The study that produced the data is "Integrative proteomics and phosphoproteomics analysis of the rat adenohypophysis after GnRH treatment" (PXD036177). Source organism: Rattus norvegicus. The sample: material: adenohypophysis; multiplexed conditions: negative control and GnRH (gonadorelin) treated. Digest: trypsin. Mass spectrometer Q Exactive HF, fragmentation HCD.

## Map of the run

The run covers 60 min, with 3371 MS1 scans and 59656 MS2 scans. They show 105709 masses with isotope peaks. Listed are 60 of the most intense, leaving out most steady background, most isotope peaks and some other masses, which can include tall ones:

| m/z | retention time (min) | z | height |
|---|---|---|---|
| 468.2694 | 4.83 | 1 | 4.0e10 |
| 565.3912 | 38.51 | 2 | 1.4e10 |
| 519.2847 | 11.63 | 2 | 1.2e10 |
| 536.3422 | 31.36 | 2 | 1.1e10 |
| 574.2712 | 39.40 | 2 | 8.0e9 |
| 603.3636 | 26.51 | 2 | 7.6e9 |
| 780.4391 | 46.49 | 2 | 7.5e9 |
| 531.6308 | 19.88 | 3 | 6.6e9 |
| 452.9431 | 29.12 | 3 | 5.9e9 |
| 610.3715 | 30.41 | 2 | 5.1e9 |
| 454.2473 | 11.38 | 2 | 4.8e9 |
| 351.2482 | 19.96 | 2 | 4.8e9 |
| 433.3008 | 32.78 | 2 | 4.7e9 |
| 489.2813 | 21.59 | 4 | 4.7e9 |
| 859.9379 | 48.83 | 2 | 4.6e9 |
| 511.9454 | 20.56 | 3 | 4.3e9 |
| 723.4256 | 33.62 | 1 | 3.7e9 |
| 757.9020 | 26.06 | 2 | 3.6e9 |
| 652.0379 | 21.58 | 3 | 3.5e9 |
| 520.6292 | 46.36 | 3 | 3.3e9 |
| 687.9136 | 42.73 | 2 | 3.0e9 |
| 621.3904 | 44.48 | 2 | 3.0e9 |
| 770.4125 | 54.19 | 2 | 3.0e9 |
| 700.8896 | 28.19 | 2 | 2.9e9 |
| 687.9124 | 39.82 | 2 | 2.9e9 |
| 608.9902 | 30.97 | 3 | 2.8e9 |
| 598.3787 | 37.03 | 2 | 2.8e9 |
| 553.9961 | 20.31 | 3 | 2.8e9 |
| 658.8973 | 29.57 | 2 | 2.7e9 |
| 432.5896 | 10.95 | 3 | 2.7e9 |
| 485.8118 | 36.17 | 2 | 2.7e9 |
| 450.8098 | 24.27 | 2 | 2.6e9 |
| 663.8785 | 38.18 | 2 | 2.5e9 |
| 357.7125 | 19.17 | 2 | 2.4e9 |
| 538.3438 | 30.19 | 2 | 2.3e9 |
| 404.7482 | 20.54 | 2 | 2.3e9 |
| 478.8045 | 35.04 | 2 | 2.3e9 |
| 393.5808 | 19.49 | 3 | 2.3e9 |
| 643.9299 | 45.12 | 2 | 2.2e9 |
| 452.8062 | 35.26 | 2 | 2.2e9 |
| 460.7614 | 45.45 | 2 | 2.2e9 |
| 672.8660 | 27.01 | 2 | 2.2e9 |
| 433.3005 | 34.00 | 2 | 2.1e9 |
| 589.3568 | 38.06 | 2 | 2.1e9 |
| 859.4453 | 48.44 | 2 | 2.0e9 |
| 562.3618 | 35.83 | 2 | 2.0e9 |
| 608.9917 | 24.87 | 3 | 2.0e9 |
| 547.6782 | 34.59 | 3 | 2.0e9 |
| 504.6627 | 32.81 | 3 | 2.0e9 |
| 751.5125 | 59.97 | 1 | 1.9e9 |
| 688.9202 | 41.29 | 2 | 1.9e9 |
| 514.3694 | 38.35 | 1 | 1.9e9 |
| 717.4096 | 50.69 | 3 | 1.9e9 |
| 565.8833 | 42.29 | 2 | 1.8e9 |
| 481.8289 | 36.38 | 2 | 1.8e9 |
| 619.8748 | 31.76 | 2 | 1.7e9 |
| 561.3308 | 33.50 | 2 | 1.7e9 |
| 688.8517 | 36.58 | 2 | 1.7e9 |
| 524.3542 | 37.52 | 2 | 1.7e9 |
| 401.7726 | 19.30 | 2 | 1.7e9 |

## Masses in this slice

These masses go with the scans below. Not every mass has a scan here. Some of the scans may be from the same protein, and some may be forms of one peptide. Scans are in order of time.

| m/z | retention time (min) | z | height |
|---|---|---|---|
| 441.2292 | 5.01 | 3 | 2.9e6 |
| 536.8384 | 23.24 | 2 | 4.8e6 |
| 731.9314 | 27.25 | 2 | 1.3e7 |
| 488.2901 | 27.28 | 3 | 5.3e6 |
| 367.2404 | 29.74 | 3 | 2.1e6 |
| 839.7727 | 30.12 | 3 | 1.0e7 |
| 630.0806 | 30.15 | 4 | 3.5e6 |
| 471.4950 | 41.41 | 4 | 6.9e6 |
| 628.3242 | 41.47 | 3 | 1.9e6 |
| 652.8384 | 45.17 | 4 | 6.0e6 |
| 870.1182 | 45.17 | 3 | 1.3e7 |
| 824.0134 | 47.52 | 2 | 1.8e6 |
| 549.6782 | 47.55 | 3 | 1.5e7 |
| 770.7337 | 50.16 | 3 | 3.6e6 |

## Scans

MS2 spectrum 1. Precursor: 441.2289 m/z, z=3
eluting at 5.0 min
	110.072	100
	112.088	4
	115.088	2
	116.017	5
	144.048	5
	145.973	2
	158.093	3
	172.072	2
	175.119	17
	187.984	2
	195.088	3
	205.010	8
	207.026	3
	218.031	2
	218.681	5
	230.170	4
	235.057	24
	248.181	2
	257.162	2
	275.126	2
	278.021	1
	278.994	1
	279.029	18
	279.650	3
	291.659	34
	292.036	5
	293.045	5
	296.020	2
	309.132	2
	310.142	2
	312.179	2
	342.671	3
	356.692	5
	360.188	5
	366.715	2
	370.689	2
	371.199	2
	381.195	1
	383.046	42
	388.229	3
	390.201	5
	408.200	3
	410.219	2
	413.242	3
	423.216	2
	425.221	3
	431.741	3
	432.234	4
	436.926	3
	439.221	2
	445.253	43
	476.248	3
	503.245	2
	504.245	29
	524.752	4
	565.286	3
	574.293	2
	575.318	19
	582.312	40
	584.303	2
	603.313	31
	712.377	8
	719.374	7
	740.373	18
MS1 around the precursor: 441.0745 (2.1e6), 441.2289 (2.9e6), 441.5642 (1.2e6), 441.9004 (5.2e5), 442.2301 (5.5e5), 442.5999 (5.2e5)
Annotation: y1 (175.119); y3 (388.229); y4 (445.253); y5 (582.312); y5++ (291.659); y6 (719.374); y6++ (360.188); b1 (390.201); b2 (504.245); b3 (603.313); b4 (740.373); b4++ (370.689); b5++ (439.221); b7++ (524.752); y1-NH3 (158.093); y2-NH3 (257.162); y5-NH3 (565.286); a2 (476.248); a3 (575.318); a4 (712.377); int GN (172.072); int HG (195.088); int HH (275.126); int HGN (309.132); int HGNV (408.200); Imm-H (110.072); Imm-R-NH3 (112.088); tag ion (230.170)
Peptide matches:
- [+229.1629]-C[+57.0215]NVHHGNVR, probability 99%

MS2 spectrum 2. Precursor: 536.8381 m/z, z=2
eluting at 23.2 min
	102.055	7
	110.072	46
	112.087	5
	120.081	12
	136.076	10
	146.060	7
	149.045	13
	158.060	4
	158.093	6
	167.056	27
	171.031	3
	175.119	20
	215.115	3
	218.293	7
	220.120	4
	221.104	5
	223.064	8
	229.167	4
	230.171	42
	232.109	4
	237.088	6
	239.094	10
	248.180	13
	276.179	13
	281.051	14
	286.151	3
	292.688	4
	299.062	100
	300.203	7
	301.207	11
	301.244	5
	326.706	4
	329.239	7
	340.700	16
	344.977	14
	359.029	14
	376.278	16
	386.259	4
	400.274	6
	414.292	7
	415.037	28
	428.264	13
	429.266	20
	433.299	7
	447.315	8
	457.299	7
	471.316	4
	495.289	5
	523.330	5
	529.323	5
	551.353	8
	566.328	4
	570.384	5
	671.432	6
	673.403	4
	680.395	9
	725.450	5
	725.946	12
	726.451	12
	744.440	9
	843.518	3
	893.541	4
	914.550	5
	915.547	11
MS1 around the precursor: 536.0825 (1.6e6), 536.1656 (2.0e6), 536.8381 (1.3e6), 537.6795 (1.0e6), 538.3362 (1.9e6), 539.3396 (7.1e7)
Annotation: y1 (175.119); y7 (673.403); y8 (744.440); b1 (329.239); b2 (400.274); b3 (471.316); b4 (570.384); b5 (671.432); y1-NH3 (158.093); y2-NH3 (215.115); y3-NH3 (286.151); a1 (301.244); Imm-R-NH3 (112.087); tag ion (230.171)
Peptide matches:
- [+229.1629]-VAAVTVAGR, probability 90%

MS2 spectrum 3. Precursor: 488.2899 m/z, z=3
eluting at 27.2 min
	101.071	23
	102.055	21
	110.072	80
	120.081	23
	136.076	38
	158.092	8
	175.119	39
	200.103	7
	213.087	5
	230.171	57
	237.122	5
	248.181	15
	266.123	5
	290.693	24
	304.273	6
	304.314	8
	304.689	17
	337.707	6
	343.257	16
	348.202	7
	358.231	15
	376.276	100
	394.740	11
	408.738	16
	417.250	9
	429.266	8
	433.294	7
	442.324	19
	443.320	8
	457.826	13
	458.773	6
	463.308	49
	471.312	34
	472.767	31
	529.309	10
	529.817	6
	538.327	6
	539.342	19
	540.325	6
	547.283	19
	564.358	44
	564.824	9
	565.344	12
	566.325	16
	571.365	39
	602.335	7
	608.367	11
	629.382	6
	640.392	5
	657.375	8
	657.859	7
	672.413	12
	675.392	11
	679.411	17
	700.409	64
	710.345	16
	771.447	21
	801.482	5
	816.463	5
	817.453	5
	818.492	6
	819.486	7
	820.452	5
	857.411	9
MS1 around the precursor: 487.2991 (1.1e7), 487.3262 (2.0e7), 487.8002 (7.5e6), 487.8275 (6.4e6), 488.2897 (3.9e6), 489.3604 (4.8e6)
Annotation: y1 (376.276); y2 (463.308); y3 (564.358); b1 (343.257); b2 (442.324); b3 (571.365); b4 (700.409); b5 (771.447); y4-NH3 (675.392); y4-H2O++ (337.707); a4 (672.413); Imm-Q (101.071); Imm-E (102.055); tag ion (230.171)
Peptide matches:
- [+229.1629]-LVEEAQTSK[+229.1629], probability 99%

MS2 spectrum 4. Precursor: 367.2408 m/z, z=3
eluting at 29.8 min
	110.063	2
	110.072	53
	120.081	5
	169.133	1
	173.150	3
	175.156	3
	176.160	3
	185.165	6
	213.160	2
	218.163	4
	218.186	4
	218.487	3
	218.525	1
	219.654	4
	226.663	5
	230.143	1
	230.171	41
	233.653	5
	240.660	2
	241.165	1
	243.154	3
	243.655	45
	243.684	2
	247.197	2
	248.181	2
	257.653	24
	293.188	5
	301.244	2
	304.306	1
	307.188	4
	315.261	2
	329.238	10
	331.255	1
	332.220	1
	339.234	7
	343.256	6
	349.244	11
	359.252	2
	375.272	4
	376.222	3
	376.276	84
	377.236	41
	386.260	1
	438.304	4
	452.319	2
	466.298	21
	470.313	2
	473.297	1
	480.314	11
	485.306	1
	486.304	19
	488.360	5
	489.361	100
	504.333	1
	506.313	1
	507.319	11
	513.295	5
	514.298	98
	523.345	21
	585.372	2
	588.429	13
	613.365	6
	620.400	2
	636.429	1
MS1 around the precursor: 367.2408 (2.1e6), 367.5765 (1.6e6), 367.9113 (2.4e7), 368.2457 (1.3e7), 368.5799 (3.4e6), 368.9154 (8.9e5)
Annotation: y4 (514.298); y4++ (257.653); y5 (613.365); y5++ (307.188); b1 (329.238); a1 (301.244); tag ion (230.171)
Peptide matches:
- [+229.1629]-VRVIEPR isolated at M+2, probability 80%

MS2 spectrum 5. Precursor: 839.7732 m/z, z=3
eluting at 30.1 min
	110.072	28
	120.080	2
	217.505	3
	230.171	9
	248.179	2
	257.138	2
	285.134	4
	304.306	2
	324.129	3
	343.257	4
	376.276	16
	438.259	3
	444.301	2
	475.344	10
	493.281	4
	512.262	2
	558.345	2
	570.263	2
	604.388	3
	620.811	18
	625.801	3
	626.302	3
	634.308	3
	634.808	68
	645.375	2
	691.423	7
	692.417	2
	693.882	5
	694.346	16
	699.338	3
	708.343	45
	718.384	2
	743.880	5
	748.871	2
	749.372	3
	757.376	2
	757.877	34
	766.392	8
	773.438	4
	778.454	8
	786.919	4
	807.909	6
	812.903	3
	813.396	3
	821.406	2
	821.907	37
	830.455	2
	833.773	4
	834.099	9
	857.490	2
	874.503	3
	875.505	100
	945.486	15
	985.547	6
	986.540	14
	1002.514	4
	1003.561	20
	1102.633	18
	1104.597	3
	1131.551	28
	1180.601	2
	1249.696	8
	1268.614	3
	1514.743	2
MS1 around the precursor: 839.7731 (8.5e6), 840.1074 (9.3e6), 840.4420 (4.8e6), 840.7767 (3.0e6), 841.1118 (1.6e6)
Annotation: y1 (376.276); y2 (475.344); y3 (604.388); y4 (691.423); y5 (778.454); y6 (875.505); y6++ (438.259); y7 (1003.561); y8 (1102.633); y9 (1249.696); y10++ (693.882); y12++ (786.919); b1 (343.257); b2 (444.301); b3 (558.345); b4 (645.375); b5 (773.438); b6 (830.455); b7 (945.486); b8 (1002.514); b9 (1131.551); b10 (1268.614); b10++ (634.808); b11++ (708.343); b12 (1514.743); b12++ (757.877); b13++ (821.907); y6-H2O (857.490); y7-H2O (985.547); y7-NH3 (986.540); y7-H2O++ (493.281); b10-H2O++ (625.801); b10-NH3++ (626.302); b11-H2O++ (699.338); b12-H2O++ (748.871); b12-NH3++ (749.372); b13-H2O++ (812.903); b13-NH3++ (813.396); precursor-H2O+++ (833.773); precursor-NH3+++ (834.099); int HF-CO (257.138); int HF (285.134); int GEH (324.129); int HFVQ (512.262); Imm-H (110.072); Imm-F (120.080); tag ion (230.171)
Peptide matches:
- [+229.1629]-LTNSQGDGEHFVQPSSEVK[+229.1629], probability 99%

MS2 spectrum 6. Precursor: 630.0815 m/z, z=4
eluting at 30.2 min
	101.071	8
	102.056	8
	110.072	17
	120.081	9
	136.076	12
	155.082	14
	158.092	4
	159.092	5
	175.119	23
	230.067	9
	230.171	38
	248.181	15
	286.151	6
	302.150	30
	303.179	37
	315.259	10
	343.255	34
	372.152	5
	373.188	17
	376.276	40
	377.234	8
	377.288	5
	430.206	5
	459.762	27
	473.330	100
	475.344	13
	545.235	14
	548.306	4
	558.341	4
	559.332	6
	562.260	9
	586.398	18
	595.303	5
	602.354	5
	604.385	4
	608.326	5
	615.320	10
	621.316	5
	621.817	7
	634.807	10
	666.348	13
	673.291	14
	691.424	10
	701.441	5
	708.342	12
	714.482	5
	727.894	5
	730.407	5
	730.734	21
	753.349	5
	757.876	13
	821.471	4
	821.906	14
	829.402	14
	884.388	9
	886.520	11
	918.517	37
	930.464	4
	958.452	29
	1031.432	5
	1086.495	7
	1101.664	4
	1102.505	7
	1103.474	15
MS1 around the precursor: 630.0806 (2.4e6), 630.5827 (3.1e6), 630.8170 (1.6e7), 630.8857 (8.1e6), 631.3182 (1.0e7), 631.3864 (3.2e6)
Same neutral mass as scan 5, in a different charge state and at about the same time. Shared peaks include that scan's b10++, b11++, b12++, b13++, y1, y2, y3 and y4.
Annotation: y1 (376.276); y2 (475.344); y3 (604.385); y4 (691.424); b1 (343.255); b3 (558.341); b10++ (634.807); b11++ (708.342); b12++ (757.876); b13++ (821.906); a1 (315.259); Imm-Q (101.071); Imm-E (102.056); Imm-H (110.072); Imm-F (120.081); tag ion (230.171)
Peptide matches:
- [+229.1629]-LTNSQGDGEHFVQPSSEVK[+229.1629], probability 99%
Apparently also in the isolation window: [+229.1629]-FMSAYEQR, 2+, precursor 630.82. Ions: y1 (175.119); y2 (303.179); b4 (666.348); y6 (753.349); y7 (884.388); b6 (958.452)

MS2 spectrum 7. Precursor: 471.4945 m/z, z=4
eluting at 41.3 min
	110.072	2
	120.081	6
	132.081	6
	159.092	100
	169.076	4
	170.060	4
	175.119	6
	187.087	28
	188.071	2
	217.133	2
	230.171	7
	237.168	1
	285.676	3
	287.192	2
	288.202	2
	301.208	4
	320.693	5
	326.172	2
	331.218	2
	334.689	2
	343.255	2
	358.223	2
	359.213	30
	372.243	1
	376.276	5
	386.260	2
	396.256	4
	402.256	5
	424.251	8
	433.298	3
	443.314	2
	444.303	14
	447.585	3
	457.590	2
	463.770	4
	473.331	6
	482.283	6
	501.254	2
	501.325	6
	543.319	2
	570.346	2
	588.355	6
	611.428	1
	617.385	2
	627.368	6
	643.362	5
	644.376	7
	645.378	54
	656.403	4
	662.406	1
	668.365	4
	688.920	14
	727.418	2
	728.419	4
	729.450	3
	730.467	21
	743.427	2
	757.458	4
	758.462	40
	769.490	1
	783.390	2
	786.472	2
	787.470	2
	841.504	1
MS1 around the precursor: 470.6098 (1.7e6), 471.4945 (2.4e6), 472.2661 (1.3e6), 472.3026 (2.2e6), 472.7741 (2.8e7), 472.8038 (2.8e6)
Annotation: y1 (175.119); y2 (288.202); y4 (482.283); y6 (783.390); b1 (287.192); b2 (424.251); b4 (668.365); b4++ (334.689); b7++ (501.254); y5-NH3++ (326.172); a2 (396.256); Imm-H (110.072); Imm-F (120.081); Imm-W (159.092); tag ion (230.171)
Peptide matches:
- [+229.1629]-GHPFFEGVDWGHIR, probability 99%

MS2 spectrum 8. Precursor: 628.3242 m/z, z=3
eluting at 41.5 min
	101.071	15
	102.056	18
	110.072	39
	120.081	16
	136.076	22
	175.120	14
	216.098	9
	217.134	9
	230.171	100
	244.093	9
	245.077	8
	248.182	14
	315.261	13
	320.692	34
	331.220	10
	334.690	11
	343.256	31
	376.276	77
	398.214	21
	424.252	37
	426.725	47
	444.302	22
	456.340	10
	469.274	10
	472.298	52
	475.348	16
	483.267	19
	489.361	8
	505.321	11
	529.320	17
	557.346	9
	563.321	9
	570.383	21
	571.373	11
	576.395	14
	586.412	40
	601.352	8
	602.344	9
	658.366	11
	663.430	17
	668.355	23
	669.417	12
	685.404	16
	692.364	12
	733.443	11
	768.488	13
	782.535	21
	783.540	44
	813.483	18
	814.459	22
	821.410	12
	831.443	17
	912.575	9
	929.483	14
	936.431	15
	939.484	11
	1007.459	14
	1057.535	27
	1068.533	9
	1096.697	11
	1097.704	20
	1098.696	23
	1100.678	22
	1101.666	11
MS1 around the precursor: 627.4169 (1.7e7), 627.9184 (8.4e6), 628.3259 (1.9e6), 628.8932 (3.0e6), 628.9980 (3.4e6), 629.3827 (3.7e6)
Same neutral mass as scan 7, at another charge and at about the same time. Shared peaks include that scan's b2, b4++ and y1.
Annotation: y1 (175.120); y8 (939.484); y9 (1068.533); b2 (424.252); b4++ (334.690); Imm-E (102.056); Imm-H (110.072); Imm-F (120.081); tag ion (230.171)
Peptide matches:
- [+229.1629]-GHPFFEGVDWGHIR, probability 90%

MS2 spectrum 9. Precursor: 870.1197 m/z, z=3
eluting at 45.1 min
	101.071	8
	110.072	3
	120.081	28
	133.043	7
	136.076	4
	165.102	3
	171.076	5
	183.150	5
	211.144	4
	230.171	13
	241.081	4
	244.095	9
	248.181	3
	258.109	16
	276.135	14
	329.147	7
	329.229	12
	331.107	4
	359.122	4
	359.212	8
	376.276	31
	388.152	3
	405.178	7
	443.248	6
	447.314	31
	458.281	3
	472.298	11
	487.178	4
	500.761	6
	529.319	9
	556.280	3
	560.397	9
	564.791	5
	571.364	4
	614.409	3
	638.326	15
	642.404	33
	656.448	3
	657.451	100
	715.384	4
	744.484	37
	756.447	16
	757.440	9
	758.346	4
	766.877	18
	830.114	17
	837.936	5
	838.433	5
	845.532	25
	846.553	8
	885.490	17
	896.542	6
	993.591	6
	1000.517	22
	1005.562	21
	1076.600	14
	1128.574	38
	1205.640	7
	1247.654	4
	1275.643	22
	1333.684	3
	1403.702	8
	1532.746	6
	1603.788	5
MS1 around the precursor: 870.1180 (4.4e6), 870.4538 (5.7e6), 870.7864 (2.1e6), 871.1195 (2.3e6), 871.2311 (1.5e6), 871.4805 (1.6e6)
Annotation: y1 (376.276); y2 (447.314); y3 (560.397); y4 (657.451); y4++ (329.229); y5 (744.484); y6 (845.532); y7 (1005.562); y8 (1076.600); y9 (1205.640); b1 (359.212); b2 (472.298); b3 (529.319); b4 (642.404); b5 (756.447); b6 (885.490); b7 (1000.517); b8 (1128.574); b9 (1275.643); b10 (1403.702); b11 (1532.746); b12 (1603.788); a4 (614.409); a9 (1247.654); int PL-CO (183.150); int PL (211.144); int NE (244.095); int QE (258.109); int QF (276.135); int QEA (329.147); int NED (359.122); int FQE (405.178); int NEDQ (487.178); Imm-Q (101.071); Imm-F (120.081); Imm-C(cam) (133.043); tag ion (230.171)
Peptide matches:
- [+229.1629]-EIGINEDQFQEAC[+57.0215]TSPLAK[+229.1629], probability 99%

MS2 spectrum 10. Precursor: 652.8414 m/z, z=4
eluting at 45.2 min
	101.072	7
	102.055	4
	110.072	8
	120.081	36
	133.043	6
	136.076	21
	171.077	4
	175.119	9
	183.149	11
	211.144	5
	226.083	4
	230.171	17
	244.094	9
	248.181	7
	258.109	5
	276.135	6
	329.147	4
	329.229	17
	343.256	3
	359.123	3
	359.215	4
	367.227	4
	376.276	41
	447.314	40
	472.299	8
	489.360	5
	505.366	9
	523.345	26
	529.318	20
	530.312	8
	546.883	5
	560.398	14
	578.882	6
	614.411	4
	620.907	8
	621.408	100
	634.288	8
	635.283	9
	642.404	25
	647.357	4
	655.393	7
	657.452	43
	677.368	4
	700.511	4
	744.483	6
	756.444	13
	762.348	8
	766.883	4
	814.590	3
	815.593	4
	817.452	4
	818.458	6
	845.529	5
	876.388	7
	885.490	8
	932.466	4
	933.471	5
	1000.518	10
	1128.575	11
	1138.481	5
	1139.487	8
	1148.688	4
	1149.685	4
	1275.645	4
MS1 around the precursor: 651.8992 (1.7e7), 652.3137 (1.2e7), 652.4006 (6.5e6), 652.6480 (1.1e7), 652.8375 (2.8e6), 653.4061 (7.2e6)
The same neutral mass as scan 9, in a different charge state and at about the same time. Recurring here: that scan's b9, y1, y2, y3, y4, y4++, y5 and y6.
Annotation: y1 (376.276); y2 (447.314); y3 (560.398); y4 (657.452); y4++ (329.229); y5 (744.483); y6 (845.529); b1 (359.215); b2 (472.299); b3 (529.318); b4 (642.404); b5 (756.444); b6 (885.490); b7 (1000.518); b8 (1128.575); b9 (1275.645); a4 (614.411); int PL-CO (183.149); int PL (211.144); int NE-H2O (226.083); int NE (244.094); int QE (258.109); int QF (276.135); int QEA (329.147); int NED (359.123); Imm-Q (101.072); Imm-E (102.055); Imm-F (120.081); Imm-C(cam) (133.043); tag ion (230.171)
Peptide matches:
- [+229.1629]-EIGINEDQFQEAC[+57.0215]TSPLAK[+229.1629], probability 99%

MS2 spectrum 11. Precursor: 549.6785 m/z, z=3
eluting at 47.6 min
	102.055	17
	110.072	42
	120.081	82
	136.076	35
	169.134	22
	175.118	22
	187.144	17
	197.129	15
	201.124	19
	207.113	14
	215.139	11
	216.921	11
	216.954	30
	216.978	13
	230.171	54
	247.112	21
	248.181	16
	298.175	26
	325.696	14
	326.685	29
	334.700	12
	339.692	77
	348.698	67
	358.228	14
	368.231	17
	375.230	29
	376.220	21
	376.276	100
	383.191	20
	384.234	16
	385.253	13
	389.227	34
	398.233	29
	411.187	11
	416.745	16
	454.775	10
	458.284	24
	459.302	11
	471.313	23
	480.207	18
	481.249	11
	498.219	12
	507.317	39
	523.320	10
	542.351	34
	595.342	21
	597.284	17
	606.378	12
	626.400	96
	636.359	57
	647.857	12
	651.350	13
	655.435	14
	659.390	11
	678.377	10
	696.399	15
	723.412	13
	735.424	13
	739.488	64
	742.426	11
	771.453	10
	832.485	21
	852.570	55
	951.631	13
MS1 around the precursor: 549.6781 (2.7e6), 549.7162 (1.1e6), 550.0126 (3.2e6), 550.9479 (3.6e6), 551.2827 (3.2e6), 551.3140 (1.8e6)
Annotation: y1 (175.118); y3 (385.253); y6 (626.400); y7 (739.488); y8 (852.570); y9 (951.631); b2 (458.284); b3 (595.342); b3++ (298.175); b4++ (348.698); b5++ (398.233); b6++ (454.775); y3-NH3 (368.231); b4-H2O (678.377); b4-H2O++ (339.692); b5-H2O++ (389.227); Imm-H (110.072); tag ion (230.171)
Peptide matches:
- [+229.1629]-IDHTVLLGALPLR, probability 99%

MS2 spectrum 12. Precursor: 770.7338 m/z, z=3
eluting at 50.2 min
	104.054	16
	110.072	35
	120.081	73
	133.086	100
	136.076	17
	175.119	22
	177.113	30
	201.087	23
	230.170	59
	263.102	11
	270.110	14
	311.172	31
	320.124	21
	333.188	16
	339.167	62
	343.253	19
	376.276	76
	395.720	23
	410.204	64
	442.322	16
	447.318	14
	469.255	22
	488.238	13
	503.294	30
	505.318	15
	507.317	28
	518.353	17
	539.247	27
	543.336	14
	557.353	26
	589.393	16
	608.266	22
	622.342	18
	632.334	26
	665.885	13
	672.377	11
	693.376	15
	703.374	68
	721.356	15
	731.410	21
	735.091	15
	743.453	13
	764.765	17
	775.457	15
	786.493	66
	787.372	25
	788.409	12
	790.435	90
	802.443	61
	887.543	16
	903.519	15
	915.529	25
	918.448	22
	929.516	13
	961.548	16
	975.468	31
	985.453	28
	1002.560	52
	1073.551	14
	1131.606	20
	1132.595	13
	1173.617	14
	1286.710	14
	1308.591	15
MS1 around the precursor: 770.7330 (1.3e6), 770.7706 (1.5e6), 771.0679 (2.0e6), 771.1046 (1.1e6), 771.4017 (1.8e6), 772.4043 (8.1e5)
Annotation: y1 (376.276); y2 (507.317); y3 (622.342); y4 (693.376); y5 (790.435); y5++ (395.720); y6 (903.519); b3 (543.336); b4 (672.377); b6 (918.448); b7 (975.468); b10 (1308.591); int GFD (320.124); Imm-M (104.054); Imm-F (120.081); tag ion (230.170)
Peptide matches:
- [+229.1629]-EAIEDMGFDAVLPADMK[+229.1629], probability 99%
Apparently also in the isolation window: [+229.1629]-VLEFGWPDLHTPALEK[+229.1629], 3+, precursor 770.77. Ions: b2 (442.322); y2 (505.318); b5 (775.457); y5 (786.493); y6 (887.543); b8 (1173.617)

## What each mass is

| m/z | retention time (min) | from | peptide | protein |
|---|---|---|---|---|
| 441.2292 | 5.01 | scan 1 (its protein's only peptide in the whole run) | [+229.1629]-C[+57.0215]NVHHGNVR | Kcnj6 (rests on one peptide) |
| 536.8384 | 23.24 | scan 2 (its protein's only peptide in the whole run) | [+229.1629]-VAAVTVAGR | Dhx35 (rests on one peptide) |
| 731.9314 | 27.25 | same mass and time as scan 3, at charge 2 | [+229.1629]-LVEEAQTSK[+229.1629] | Atp7a |
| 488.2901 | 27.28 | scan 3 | [+229.1629]-LVEEAQTSK[+229.1629] | Atp7a |
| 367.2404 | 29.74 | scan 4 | [+229.1629]-VRVIEPR isolated at M+2 (uncertain) | Coro1a, if the peptide is right |
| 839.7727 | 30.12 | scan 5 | [+229.1629]-LTNSQGDGEHFVQPSSEVK[+229.1629] | Cfap36 |
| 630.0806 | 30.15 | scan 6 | [+229.1629]-LTNSQGDGEHFVQPSSEVK[+229.1629] | Cfap36 |
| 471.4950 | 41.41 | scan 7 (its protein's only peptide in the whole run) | [+229.1629]-GHPFFEGVDWGHIR | Stk38l (rests on one peptide) |
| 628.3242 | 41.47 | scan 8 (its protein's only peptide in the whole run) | [+229.1629]-GHPFFEGVDWGHIR | Stk38l (rests on one peptide) |
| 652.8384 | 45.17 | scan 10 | [+229.1629]-EIGINEDQFQEAC[+57.0215]TSPLAK[+229.1629] | Cfap36 |
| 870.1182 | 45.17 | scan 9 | [+229.1629]-EIGINEDQFQEAC[+57.0215]TSPLAK[+229.1629] | Cfap36 |
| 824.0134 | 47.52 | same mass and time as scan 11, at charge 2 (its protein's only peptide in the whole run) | [+229.1629]-IDHTVLLGALPLR | Ptpmt1 (rests on one peptide) |
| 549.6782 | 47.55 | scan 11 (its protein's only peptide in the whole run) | [+229.1629]-IDHTVLLGALPLR | Ptpmt1 (rests on one peptide) |
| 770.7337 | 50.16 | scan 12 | [+229.1629]-EAIEDMGFDAVLPADMK[+229.1629] | Atp7a |

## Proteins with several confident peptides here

- Scans 3 and 12: 2 peptides of Copper-transporting ATPase 1 (Atp7a, P70705). These scans cover residues 433-449 and 911-919 of its 1492 residues.
- Scans 5, 6, 9 and 10: 2 peptides of Cilia- and flagella-associated protein 36 (Cfap36, Q4V8E4). These scans cover residues 71-89 and 198-216 of its 343 residues.